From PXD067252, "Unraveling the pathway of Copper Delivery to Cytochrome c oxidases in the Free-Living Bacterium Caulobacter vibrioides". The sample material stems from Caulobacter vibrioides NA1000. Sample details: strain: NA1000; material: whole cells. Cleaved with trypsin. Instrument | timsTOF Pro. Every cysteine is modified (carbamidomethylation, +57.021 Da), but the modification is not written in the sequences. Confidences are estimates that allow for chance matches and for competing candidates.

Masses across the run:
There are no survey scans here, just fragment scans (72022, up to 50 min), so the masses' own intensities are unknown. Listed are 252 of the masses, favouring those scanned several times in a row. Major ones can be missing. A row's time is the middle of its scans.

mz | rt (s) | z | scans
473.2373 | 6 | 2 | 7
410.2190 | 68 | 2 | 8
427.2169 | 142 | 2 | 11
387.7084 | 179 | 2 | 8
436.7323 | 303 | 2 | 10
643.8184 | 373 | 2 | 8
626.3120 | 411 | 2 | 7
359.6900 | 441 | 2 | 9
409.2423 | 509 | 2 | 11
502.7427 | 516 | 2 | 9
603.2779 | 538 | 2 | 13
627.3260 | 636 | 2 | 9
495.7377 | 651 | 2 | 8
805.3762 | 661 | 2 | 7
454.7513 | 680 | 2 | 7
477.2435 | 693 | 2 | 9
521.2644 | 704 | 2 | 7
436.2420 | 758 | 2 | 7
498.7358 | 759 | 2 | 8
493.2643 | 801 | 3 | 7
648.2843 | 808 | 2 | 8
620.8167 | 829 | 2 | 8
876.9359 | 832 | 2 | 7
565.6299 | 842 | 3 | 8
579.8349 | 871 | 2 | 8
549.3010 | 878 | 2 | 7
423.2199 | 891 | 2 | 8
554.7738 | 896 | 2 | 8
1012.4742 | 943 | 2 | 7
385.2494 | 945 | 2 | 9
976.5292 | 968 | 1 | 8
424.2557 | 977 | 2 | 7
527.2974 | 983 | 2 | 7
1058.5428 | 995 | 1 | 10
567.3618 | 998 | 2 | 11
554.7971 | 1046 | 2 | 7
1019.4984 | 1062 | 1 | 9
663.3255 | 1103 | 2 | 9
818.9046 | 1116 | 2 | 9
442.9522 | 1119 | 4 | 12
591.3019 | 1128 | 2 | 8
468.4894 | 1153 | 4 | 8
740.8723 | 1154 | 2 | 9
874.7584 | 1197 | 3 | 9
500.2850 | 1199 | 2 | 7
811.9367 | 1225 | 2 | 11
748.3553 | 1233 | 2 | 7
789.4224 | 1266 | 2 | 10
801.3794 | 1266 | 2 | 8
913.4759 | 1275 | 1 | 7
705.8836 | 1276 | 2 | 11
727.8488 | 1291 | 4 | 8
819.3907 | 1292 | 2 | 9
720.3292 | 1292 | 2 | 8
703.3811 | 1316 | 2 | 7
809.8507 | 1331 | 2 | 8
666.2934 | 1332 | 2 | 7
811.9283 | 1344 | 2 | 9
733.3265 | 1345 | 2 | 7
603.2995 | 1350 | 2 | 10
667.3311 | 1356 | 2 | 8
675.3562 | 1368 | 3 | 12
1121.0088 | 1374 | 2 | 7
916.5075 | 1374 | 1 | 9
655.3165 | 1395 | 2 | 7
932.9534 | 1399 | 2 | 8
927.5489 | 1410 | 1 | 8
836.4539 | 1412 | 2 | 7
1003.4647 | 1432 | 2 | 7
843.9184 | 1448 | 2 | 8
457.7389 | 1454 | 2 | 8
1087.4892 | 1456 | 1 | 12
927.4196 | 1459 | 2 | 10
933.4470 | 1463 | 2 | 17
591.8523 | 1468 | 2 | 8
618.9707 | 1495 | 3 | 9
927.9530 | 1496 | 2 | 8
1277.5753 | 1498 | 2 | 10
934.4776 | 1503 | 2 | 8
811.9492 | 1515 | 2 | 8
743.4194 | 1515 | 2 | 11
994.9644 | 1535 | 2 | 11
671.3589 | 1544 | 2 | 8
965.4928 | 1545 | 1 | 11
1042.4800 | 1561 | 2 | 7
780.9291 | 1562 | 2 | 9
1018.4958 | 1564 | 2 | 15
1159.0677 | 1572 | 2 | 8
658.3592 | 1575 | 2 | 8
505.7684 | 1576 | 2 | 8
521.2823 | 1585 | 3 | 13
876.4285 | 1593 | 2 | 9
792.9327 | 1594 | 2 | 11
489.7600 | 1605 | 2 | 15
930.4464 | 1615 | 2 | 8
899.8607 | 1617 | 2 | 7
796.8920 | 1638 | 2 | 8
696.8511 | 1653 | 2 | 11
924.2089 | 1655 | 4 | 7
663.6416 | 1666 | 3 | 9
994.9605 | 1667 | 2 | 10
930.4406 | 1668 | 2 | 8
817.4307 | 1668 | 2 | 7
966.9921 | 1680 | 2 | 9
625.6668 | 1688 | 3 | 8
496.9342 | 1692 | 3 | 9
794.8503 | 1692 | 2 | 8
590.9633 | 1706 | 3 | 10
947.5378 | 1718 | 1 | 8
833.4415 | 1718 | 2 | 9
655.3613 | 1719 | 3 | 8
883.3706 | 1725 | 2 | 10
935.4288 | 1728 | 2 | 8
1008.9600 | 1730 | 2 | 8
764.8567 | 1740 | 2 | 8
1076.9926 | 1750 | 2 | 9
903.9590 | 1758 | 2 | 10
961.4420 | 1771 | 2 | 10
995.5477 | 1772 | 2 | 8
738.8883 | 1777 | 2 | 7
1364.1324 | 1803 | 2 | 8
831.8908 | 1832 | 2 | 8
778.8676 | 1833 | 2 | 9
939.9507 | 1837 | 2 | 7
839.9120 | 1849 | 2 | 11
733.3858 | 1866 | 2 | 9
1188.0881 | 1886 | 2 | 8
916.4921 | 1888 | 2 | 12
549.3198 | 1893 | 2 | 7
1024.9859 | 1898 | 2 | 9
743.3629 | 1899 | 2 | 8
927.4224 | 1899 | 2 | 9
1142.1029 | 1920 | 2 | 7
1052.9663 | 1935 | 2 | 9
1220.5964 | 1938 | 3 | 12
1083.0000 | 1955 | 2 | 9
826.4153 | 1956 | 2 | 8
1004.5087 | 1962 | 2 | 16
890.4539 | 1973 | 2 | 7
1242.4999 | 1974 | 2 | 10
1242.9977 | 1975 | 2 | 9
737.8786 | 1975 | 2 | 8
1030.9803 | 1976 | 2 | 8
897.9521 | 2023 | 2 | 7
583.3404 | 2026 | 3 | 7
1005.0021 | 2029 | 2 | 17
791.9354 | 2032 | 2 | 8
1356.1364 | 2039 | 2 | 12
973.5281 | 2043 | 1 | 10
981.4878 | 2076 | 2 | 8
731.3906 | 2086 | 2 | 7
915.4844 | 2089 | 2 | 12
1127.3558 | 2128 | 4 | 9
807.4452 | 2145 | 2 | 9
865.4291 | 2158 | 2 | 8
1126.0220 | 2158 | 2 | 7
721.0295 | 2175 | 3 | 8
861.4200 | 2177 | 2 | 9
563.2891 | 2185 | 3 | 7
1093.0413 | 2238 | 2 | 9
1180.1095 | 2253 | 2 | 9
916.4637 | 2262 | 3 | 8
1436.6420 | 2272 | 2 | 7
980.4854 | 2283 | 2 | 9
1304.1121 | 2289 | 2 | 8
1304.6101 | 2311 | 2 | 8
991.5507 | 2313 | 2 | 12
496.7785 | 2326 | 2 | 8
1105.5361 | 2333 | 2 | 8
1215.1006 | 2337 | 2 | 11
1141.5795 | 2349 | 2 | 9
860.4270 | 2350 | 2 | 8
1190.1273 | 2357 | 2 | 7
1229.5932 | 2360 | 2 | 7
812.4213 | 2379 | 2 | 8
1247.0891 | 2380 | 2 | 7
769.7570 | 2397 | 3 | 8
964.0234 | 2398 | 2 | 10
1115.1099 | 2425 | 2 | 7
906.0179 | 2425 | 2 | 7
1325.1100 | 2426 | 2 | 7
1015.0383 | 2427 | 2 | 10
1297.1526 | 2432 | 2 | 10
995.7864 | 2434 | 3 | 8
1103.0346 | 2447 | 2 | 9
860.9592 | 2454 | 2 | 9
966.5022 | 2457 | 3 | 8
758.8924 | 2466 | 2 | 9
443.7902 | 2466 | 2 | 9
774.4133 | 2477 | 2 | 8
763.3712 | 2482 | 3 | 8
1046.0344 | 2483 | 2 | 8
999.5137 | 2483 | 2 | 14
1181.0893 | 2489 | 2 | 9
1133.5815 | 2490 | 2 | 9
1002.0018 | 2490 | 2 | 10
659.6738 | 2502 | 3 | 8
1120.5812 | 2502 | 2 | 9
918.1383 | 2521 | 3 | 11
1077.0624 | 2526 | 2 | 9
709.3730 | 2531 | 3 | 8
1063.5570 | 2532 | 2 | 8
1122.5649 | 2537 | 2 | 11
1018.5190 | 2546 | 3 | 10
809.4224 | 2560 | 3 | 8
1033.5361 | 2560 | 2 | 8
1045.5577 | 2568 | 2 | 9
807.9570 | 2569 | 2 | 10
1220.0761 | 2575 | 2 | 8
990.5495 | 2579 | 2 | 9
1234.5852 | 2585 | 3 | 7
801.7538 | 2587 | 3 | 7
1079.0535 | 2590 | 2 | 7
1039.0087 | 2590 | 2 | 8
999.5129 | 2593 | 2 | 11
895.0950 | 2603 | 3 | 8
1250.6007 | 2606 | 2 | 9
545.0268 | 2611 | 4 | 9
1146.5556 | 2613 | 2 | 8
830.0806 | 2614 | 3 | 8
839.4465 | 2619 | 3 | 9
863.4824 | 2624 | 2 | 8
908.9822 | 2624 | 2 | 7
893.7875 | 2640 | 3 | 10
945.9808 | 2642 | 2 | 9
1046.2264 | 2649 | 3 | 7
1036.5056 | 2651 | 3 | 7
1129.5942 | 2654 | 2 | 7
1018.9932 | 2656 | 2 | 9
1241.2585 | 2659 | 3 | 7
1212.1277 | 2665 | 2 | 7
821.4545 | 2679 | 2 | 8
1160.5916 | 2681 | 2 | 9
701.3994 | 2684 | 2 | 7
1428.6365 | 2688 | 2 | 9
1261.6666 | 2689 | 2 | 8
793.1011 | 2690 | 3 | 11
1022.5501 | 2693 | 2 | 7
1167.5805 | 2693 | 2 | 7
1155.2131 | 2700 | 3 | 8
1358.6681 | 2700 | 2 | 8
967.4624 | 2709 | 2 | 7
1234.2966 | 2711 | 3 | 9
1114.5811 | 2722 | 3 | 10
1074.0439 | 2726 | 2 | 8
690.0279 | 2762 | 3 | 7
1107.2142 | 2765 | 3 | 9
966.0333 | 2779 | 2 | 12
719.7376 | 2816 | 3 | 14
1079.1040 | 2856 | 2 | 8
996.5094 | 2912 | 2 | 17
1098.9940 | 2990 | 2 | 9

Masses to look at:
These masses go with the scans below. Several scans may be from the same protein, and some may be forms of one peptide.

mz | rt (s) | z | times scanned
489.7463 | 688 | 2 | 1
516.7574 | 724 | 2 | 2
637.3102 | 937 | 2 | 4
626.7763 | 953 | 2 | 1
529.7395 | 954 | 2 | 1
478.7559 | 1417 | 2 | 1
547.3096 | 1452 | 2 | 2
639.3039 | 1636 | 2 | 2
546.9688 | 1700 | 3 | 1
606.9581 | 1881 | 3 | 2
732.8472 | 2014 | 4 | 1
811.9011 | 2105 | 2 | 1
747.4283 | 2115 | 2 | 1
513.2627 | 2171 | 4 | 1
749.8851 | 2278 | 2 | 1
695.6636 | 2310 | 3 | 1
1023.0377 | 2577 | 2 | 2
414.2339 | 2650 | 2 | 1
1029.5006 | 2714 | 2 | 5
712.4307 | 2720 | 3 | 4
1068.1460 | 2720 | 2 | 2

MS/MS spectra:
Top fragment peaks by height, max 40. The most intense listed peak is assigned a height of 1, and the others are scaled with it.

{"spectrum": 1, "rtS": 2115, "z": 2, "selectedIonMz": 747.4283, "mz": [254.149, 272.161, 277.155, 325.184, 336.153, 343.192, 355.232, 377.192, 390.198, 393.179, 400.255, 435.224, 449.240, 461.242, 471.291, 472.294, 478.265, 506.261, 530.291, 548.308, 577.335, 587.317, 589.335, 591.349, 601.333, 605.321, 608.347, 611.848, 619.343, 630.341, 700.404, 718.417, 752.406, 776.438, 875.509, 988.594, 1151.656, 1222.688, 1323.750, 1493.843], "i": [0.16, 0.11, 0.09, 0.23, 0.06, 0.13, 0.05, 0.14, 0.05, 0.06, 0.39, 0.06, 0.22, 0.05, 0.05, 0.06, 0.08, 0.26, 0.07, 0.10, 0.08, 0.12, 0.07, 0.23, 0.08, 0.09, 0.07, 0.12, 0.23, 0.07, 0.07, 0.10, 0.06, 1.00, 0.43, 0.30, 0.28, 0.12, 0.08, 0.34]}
Call: GITAYLVPAHAPGVK
Est. probability: 99%
Peak annotations: y4 at 400.255, y5 at 471.291, y6 at 608.347, y8 at 776.438, y9 at 875.509, y10 at 988.594, y11 at 1151.656, y12 at 1222.688, y12(2+) at 611.848, y13 at 1323.750, b3 at 272.161, b4 at 343.192, b5 at 506.261, b6 at 619.343, b7 at 718.417, b3-H2O at 254.149, b4-H2O at 325.184, b6-H2O at 601.333, b7-H2O at 700.404, b12-H2O(2+) at 587.317, a5 at 478.265, a6 at 591.349, prec at 1493.843, int(YL) at 277.155, int(TAY) at 336.153, int(PAHA) at 377.192, int(ITAY) at 449.240

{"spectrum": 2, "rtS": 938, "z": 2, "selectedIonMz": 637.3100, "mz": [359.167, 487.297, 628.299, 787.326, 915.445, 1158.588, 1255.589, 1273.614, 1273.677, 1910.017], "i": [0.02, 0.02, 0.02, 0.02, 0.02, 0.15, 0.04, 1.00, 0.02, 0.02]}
Call: DSRPSEDGAAIR
Est. probability: 90%
Peak annotations: y5 at 487.297, y9 at 915.445, y11 at 1158.588, b3 at 359.167, b7 at 787.326, prec-H2O(2+) at 628.299, prec at 1273.614

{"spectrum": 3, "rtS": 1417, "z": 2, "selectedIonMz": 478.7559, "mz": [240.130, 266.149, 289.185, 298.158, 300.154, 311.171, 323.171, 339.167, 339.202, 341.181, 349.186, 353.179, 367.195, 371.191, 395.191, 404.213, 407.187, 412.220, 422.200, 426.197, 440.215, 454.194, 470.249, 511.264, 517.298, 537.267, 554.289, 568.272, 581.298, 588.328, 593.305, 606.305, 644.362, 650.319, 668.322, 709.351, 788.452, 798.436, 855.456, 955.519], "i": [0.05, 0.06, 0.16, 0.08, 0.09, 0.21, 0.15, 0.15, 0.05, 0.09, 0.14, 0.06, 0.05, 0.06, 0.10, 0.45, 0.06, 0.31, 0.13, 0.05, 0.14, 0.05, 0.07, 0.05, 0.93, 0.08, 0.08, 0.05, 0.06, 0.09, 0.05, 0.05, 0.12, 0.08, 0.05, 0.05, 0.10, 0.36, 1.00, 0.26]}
Call: EAPAALQEK
Est. probability: 90%
Peak annotations: y3 at 404.213, y4 at 517.298, y5 at 588.328, b5 at 440.215, b5-H2O at 422.200, a5 at 412.220, prec-NH3(2+) at 470.249, int(APAA) at 311.171, int(LQE-H2O) at 353.179, int(LQE) at 371.191

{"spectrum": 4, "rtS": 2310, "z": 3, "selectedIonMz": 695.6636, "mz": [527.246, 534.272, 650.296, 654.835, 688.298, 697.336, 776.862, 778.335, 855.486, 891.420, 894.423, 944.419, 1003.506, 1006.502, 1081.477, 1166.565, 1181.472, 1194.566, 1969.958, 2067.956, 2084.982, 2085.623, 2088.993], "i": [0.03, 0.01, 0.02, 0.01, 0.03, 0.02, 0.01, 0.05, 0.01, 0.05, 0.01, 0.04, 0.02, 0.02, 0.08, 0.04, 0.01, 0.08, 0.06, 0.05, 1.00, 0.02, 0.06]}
Call: DFGRPDQQHLIEDMLDR
Est. probability: 90%
Peak annotations: y4 at 534.272, y6 at 778.335, y7 at 891.420, y16 at 1969.958, b6 at 688.298, b8 at 944.419, b9 at 1081.477, b10 at 1194.566, a10 at 1166.565, prec at 2084.982

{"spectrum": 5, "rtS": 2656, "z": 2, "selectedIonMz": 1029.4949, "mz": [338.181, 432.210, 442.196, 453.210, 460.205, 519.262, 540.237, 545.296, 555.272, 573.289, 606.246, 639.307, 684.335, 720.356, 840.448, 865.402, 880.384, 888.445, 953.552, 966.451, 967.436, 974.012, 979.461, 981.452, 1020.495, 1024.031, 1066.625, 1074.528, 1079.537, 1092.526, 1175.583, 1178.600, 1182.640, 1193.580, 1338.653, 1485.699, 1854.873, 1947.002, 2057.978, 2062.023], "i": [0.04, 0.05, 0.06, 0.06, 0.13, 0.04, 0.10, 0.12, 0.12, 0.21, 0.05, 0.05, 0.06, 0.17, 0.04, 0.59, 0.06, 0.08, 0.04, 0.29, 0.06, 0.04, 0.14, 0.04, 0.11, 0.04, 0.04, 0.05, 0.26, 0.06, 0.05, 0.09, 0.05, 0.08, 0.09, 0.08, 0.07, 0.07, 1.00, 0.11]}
Call: TTAGEIFCVLTPEVSDYR
Est. probability: 99%
Peak annotations: y2 at 338.181, y3 at 453.210, y4 at 540.237, y5 at 639.307, y7 at 865.402, y8 at 966.451, y9 at 1079.537, y10 at 1178.600, y11 at 1338.653, y12 at 1485.699, b5 at 460.205, b6 at 573.289, b7 at 720.356, b8 at 880.384, b9 at 979.461, b10 at 1092.526, b11 at 1193.580, b5-H2O at 442.196, b6-H2O at 555.272, b10-H2O at 1074.528, b11-H2O at 1175.583, a5 at 432.210, prec-H2O(2+) at 1020.495, prec at 2057.978

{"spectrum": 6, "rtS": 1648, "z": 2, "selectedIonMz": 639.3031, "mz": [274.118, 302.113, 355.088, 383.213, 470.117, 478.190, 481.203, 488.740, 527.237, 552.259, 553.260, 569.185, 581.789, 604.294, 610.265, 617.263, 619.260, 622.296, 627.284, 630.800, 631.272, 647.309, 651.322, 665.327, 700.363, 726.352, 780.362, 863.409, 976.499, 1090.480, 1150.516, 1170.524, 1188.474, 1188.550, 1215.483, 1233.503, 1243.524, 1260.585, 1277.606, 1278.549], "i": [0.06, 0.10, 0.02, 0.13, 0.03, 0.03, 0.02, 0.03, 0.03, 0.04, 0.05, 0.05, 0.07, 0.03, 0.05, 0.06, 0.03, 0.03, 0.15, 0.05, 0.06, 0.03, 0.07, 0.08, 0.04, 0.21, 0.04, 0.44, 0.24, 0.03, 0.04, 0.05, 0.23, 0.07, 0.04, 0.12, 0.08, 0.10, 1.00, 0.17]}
Call: DWLHVEDHAR
Est. probability: 99%
Peak annotations: y3 at 383.213, y5 at 627.284, y6 at 726.352, y7 at 863.409, y8 at 976.499, y9(2+) at 581.789, b2 at 302.113, b4 at 552.259, b5 at 651.322, b6 at 780.362, a2 at 274.118, prec at 1277.606, int(HVED) at 481.203

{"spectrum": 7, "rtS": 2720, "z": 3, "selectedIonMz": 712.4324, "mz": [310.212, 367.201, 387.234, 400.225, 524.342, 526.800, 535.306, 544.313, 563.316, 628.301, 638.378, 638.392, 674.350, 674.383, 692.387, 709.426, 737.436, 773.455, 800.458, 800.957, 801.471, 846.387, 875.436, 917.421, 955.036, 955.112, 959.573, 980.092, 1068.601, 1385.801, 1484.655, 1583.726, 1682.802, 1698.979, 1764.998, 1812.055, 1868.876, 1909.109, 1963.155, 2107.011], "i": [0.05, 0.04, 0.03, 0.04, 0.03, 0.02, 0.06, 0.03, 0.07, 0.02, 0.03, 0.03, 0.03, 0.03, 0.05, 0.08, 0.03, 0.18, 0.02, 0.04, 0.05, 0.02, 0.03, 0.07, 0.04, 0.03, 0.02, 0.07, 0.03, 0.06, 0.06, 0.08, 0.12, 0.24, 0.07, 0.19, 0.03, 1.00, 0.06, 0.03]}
Call: LIPLVTLNALEGKPLPVYGK
Est. probability: 90%
Peak annotations: y3 at 367.201, y5 at 563.316, y7 at 773.455, y7(2+) at 387.234, y10(2+) at 544.313, y13 at 1385.801, y15(2+) at 800.458, y16 at 1698.979, y17 at 1812.055, y18 at 1909.109, y10-H2O(2+) at 535.306, int(PLV) at 310.212, int(PLVTL) at 524.342, int(PLVTLN) at 638.392, y15(2+) 13C at 800.957
Probably mixed in: LLTTHGLFVSVVVDDSLHAGDQEIER/4 at m/z 713.37, with y5 at 674.350, y13 at 1484.655, y14 at 1583.726, y15 at 1682.802

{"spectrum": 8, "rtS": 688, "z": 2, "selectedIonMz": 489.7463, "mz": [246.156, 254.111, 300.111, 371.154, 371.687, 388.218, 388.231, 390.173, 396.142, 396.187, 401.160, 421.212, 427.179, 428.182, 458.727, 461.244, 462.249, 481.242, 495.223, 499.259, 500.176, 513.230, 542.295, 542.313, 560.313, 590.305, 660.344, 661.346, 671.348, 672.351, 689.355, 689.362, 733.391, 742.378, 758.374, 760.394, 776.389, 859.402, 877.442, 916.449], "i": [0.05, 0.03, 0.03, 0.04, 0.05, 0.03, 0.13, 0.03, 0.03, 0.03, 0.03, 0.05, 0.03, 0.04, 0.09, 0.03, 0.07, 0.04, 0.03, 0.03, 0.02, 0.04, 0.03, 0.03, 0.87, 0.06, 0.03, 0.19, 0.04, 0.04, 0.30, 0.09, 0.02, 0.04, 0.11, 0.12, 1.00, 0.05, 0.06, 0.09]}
Call: TTSEATAAAR
Est. probability: 99%
Peak annotations: y2 at 246.156, y4 at 388.231, y6 at 560.313, y7 at 689.355, y8 at 776.389, y9 at 877.442, y6-H2O at 542.313, y7-H2O at 671.348, y8-H2O at 758.374, b4-H2O at 401.160

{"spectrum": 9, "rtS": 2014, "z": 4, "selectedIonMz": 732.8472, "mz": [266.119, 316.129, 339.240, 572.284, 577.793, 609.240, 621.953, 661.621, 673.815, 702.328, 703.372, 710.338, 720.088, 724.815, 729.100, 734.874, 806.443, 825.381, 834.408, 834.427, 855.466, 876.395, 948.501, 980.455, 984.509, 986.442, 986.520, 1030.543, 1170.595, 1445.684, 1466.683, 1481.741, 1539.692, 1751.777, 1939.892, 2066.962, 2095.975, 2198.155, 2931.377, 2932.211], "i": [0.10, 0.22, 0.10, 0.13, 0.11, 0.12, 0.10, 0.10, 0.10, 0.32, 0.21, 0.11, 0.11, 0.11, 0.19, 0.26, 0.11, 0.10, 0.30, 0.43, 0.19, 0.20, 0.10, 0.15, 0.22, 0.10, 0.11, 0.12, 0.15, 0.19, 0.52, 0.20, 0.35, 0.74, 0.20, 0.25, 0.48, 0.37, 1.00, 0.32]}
Call: GAFRPTFGLTEPDHGSDATHMETQAVR
Est. probability: 60%
Close rivals: other, probability 40%
Peak annotations: y6 at 703.372, y7 at 834.408, y10(2+) at 572.284, y14 at 1539.692, y16 at 1751.777, y16(2+) at 876.395, b8 at 834.427, b10-H2O at 1030.543, b19-H2O at 1939.892

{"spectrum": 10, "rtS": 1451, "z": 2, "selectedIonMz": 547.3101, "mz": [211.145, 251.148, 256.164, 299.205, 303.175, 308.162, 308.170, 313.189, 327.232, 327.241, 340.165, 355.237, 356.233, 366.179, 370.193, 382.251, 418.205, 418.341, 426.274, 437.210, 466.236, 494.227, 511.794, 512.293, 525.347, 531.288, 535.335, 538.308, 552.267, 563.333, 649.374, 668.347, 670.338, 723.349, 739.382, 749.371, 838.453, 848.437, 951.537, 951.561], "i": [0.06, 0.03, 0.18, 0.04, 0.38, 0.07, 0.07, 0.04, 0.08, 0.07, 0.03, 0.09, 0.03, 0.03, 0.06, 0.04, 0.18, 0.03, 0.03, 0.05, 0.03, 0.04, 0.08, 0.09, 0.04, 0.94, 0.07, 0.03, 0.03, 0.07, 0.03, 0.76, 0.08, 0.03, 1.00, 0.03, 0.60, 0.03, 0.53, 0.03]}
Call: AALVAHLDGAR
Est. probability: 99%
Peak annotations: y3 at 303.175, y4 at 418.205, y5 at 531.288, y6 at 668.347, y7 at 739.382, y7(2+) at 370.193, y8 at 838.453, y9 at 951.537, y10(2+) at 511.794, b3 at 256.164, b4 at 355.237, b5 at 426.274, b6 at 563.333, a4 at 327.241, a6 at 535.335, prec-H2O(2+) at 538.308, int(HL) at 251.148, int(VAH) at 308.170, int(HLD) at 366.179, y10(2+) 13C at 512.293

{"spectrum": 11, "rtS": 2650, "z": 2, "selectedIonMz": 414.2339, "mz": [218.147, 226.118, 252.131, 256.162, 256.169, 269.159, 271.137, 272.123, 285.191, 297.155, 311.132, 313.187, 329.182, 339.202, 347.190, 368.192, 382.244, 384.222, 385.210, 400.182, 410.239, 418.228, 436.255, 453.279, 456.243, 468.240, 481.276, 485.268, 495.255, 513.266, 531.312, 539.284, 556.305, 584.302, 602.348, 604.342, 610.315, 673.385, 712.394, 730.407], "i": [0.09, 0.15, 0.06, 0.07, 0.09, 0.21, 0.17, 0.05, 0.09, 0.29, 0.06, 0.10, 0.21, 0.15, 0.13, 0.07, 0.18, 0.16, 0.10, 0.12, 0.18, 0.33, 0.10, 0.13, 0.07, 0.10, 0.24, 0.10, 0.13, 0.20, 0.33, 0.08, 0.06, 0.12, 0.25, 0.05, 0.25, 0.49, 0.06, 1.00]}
Call: GPELAAAAK
Est. probability: 55%
Close rivals: PGELAAAAK, probability 10%; other, probability 35%
The order of two neighbouring residues is in doubt.
Peak annotations under the best match: y2 at 218.147, y7 at 673.385, b5 at 468.240, b6 at 539.284, b7 at 610.315

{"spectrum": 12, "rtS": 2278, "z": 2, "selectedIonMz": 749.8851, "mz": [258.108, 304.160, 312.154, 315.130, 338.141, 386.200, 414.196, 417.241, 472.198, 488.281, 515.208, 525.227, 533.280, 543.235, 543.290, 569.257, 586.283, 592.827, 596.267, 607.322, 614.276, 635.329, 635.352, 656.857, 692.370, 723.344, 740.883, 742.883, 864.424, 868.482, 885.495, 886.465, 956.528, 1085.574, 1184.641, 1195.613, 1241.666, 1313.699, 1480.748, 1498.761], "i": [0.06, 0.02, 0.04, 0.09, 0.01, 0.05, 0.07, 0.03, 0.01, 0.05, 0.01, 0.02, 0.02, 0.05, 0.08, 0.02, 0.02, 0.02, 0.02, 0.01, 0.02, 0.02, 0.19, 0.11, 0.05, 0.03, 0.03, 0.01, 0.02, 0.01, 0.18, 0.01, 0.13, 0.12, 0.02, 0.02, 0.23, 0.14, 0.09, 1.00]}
Call: DAAGVEAHLFALER
Est. probability: 99%
Peak annotations: y2 at 304.160, y3 at 417.241, y4 at 488.281, y5 at 635.352, y7 at 885.495, y8 at 956.528, y9 at 1085.574, y9(2+) at 543.290, y10 at 1184.641, y10(2+) at 592.827, y11 at 1241.666, y12(2+) at 656.857, y13(2+) at 692.370, b3 at 258.108, b4 at 315.130, b5 at 414.196, b6 at 543.235, b7 at 614.276, b9 at 864.424, b12 at 1195.613, y7-NH3 at 868.482, b6-H2O at 525.227, b7-H2O at 596.267, a5 at 386.200, a7 at 586.283, prec-H2O(2+) at 740.883, prec at 1498.761

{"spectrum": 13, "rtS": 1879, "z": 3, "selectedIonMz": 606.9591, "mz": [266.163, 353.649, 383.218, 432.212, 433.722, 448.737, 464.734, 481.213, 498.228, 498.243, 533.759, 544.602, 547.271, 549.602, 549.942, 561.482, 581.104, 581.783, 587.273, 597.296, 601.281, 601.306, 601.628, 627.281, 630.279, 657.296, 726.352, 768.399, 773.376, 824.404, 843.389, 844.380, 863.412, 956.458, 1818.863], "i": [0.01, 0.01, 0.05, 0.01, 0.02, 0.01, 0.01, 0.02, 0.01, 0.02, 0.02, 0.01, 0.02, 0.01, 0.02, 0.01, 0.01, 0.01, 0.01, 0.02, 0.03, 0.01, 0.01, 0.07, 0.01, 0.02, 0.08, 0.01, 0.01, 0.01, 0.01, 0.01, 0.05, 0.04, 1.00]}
Relative to scan 6, this peptide measures about 541.26 Da heavier. Shared peaks include scan 6's y3, y5, y6, y7 and y9(2+). Shifted by that mass: that scan's b2 to 843.389 (b7 here).
Call: GDNVRDWLHVEDHAR
Est. probability: 99%
Peak annotations: y3 at 383.218, y4 at 498.243, y5 at 627.281, y6 at 726.352, y7 at 863.412, y7(2+) at 432.212, y9(2+) at 581.783, b6 at 657.296, b7 at 843.389, b8 at 956.458, b9(2+) at 547.271, y4-NH3 at 481.213, prec-NH3(3+) at 601.281, prec at 1818.863

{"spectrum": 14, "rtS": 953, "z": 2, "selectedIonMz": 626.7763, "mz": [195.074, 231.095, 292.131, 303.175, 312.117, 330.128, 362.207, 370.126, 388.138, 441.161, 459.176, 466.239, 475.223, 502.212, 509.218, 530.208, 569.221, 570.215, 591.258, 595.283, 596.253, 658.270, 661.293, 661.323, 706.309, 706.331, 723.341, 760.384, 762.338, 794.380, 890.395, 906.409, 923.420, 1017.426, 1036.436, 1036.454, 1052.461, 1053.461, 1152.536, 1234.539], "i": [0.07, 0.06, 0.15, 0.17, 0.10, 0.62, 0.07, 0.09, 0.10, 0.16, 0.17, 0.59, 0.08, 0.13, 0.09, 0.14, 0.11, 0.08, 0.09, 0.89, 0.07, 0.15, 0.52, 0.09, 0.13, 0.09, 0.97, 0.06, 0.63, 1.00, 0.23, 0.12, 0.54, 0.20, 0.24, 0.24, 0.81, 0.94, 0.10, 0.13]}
Call: AEEEAQEYAGR
Est. probability: 99%
Peak annotations: y3 at 303.175, y4 at 466.239, y5 at 595.283, y6 at 723.341, y7 at 794.380, y8 at 923.420, y9 at 1052.461, y10(2+) at 591.258, b3 at 330.128, b4 at 459.176, b5 at 530.208, b6 at 658.270, y6-NH3 at 706.309, y8-NH3 at 906.409, b3-H2O at 312.117, b4-H2O at 441.161, a5 at 502.212, int(YAG) at 292.131
Probably mixed in: VVYQTGENGER/2 at m/z 626.30, with b3 at 362.207, y4 at 475.223, y6 at 661.293, y7 at 762.338, y8 at 890.395, y9 at 1053.461

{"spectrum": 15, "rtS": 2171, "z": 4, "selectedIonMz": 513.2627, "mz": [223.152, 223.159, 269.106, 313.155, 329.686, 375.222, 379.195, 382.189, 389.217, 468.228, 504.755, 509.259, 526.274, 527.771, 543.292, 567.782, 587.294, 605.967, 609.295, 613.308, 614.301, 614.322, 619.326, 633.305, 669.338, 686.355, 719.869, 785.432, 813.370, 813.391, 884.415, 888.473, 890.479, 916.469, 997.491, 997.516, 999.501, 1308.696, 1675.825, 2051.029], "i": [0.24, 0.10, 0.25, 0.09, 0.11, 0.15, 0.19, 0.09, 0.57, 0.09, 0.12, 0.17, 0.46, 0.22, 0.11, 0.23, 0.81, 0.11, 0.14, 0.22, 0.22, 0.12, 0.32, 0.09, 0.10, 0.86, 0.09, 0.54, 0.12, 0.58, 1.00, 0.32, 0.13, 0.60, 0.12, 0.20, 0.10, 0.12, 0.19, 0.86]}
Call: AFRPDVVMHLAAESHVDR
Est. probability: 99%
Peak annotations: y3 at 389.217, y4 at 526.274, y5 at 613.308, y7 at 813.391, y8 at 884.415, y9 at 997.516, y10(2+) at 567.782, y11(2+) at 633.305, y15 at 1675.825, b5 at 587.294, b6 at 686.355, b7 at 785.432, b8 at 916.469, b11(2+) at 619.326, b12 at 1308.696, b6-NH3 at 669.338, a8 at 888.473, int(MH) at 269.106, int(MHL) at 382.189

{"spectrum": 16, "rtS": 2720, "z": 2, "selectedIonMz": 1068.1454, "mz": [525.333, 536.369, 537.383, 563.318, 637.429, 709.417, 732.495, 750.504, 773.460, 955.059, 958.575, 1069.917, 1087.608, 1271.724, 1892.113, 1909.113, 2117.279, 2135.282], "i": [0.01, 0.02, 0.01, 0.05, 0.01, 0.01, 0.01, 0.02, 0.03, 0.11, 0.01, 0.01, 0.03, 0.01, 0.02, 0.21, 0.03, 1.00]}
The same neutral mass as scan 7, in a different charge state and at about the same time. The peaks in common include scan 7's y5, y7 and y18.
Call: LIPLVTLNALEGKPLPVYGK
Est. probability: 90%
Peak annotations: y5 at 563.318, y7 at 773.460, y9 at 958.575, y10 at 1087.608, y12 at 1271.724, y18 at 1909.113, y18(2+) at 955.059, b6 at 637.429, b7 at 750.504, y18-NH3 at 1892.113, b7-H2O at 732.495, prec at 2135.282

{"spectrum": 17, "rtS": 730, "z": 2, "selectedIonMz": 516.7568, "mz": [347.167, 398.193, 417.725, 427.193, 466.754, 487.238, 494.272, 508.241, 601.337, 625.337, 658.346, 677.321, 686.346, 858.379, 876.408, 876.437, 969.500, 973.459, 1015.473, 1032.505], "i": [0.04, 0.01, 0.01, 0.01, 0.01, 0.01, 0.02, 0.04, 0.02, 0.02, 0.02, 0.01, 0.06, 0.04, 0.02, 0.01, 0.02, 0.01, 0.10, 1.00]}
Call: RSEALEGDR
Est. probability: 35%
Close rivals: RAESLEGDR, probability 20%; other, probability 45%
The fragments do not clearly separate these candidates.
Peak annotations under the best match: y3 at 347.167, y8 at 876.408, b6 at 686.346, b8 at 858.379, b4-NH3 at 427.193, prec-NH3(2+) at 508.241, prec at 1032.505

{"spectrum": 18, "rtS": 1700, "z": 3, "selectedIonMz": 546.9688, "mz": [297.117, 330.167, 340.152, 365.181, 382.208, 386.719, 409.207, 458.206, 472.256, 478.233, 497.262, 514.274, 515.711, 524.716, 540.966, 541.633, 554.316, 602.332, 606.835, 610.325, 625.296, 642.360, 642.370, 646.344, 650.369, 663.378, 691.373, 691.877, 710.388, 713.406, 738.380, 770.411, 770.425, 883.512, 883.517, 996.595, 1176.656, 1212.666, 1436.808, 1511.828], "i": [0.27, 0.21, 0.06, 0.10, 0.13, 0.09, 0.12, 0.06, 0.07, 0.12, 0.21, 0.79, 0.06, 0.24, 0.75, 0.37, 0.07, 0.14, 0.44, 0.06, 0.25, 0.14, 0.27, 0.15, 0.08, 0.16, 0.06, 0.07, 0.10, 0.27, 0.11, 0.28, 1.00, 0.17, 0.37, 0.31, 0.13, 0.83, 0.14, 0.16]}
Call: QGQISELIGAKPQNR
Est. probability: 99%
Peak annotations: y4 at 514.274, y5 at 642.370, y6 at 713.406, y7 at 770.425, y8 at 883.512, y9 at 996.595, y11 at 1212.666, y11(2+) at 606.835, y12(2+) at 663.378, y13-NH3 at 1436.808, b3-NH3 at 297.117, b6-H2O at 625.296, b7-H2O at 738.380, b11-H2O(2+) at 554.316, prec-H2O(3+) at 540.966, int(ISE) at 330.167

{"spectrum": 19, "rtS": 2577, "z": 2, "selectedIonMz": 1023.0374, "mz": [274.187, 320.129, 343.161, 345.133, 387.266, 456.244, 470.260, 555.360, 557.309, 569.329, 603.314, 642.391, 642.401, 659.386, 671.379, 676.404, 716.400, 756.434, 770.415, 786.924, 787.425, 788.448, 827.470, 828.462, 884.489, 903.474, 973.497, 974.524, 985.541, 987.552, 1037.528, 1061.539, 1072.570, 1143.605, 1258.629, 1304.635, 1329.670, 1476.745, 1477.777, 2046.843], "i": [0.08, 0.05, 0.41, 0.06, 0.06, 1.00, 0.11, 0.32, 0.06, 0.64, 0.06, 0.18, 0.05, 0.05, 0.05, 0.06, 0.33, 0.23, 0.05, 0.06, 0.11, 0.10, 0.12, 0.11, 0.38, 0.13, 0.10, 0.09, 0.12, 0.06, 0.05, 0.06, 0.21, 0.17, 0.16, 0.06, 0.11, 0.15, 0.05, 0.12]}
Call: DVQLLFADASTGANSPALVR
Est. probability: 99%
Peak annotations: y2 at 274.187, y3 at 387.266, y5 at 555.360, y6 at 642.391, y7 at 756.434, y8 at 827.470, y9 at 884.489, y10 at 985.541, y11 at 1072.570, y12 at 1143.605, y13 at 1258.629, y14 at 1329.670, y15 at 1476.745, b3 at 343.161, b4 at 456.244, b5 at 569.329, b6 at 716.400, b7 at 787.425, b9 at 973.497, b7-NH3 at 770.415

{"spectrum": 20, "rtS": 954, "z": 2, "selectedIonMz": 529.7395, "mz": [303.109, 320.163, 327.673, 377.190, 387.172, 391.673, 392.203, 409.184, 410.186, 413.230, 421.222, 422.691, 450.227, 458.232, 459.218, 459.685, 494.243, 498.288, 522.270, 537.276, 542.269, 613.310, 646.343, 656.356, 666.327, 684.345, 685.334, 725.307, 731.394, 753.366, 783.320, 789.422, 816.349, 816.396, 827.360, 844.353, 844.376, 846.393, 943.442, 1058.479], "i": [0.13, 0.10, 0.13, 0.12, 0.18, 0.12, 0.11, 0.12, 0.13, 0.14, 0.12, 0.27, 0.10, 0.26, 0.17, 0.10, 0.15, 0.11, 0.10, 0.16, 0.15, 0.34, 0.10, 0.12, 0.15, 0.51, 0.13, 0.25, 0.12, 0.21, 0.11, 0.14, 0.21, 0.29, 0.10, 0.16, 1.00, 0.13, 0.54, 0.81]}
Call: unassigned

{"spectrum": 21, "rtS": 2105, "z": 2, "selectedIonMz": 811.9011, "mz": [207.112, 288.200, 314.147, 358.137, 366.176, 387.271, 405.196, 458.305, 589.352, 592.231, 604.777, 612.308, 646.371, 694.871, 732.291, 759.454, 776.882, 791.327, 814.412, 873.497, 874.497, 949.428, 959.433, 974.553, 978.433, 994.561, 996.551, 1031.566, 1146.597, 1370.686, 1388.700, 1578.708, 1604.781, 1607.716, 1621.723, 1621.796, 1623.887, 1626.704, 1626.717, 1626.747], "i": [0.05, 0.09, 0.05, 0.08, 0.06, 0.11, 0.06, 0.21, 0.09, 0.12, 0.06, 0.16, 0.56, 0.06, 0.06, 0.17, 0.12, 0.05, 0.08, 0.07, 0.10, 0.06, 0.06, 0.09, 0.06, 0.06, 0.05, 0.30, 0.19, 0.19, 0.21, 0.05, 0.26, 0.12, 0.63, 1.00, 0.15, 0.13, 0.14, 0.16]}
Call: AYGGQDGTNLGMAVIR
Est. probability: 99%
Peak annotations: y2 at 288.200, y3 at 387.271, y4 at 458.305, y5 at 589.352, y6 at 646.371, y7 at 759.454, y8 at 873.497, y9 at 974.553, y10 at 1031.566, y11 at 1146.597, y14 at 1388.700, b6 at 592.231, y14-H2O at 1370.686, b8-H2O at 732.291, b10-H2O at 959.433, a2 at 207.112, int(GGQD) at 358.137

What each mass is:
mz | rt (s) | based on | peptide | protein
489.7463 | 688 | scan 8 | TTSEATAAAR | smc
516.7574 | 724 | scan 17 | RSEALEGDR (only a guess) | -
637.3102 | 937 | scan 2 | DSRPSEDGAAIR | nrdR
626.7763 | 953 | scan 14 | AEEEAQEYAGR | smc
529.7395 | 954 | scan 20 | unassigned | -
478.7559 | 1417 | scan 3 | EAPAALQEK | smc
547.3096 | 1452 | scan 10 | AALVAHLDGAR | smc
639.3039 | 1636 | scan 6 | DWLHVEDHAR | rfbB
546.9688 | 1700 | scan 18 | QGQISELIGAKPQNR | smc
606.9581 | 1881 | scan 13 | GDNVRDWLHVEDHAR | rfbB
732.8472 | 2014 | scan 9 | GAFRPTFGLTEPDHGSDATHMETQAVR (uncertain) | Acyl-CoA dehydrogenase (A0A0H3CCJ4), if the peptide is right
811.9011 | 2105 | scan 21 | AYGGQDGTNLGMAVIR | Acyl-CoA dehydrogenase (A0A0H3CCJ4)
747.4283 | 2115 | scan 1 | GITAYLVPAHAPGVK | Acyl-CoA dehydrogenase (A0A0H3CCJ4)
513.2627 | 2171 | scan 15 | AFRPDVVMHLAAESHVDR | rfbB
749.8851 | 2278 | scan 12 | DAAGVEAHLFALER | smc
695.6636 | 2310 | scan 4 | DFGRPDQQHLIEDMLDR | Acyl-CoA dehydrogenase (A0A0H3CCJ4)
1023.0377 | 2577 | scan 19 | DVQLLFADASTGANSPALVR | smc
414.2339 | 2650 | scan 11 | GPELAAAAK (uncertain) | a variant or close relative of smc, if the peptide is right
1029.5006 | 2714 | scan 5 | TTAGEIFCVLTPEVSDYR | Repair PSII-family membrane protein (A0A0H3CFA7)
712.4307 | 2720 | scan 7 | LIPLVTLNALEGKPLPVYGK | rfbB
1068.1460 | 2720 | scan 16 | LIPLVTLNALEGKPLPVYGK | rfbB

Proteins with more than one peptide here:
- Scans 1, 4 and 21: 3 peptides of Acyl-CoA dehydrogenase (CCNA_03567, A0A0H3CCJ4). These scans cover residues 84-99, 131-147 and 216-230 of its 435 residues. Scan 9 may belong here too.
- Scans 3, 8, 10, 12, 14, 18 and 19: 7 peptides of Chromosome partition protein Smc (smc, B8GZ28). These scans cover residues 126-160, 247-256, 819-827, 878-888, 923-936 and 948-958 of its 1147 residues. Scan 11 may belong here too.
- Scans 6, 7, 13, 15 and 16: 4 peptides of dTDP-glucose 4,6-dehydratase (rfbB, A0A0H3CDX1). These scans cover residues 76-93 and 203-237 of its 356 residues.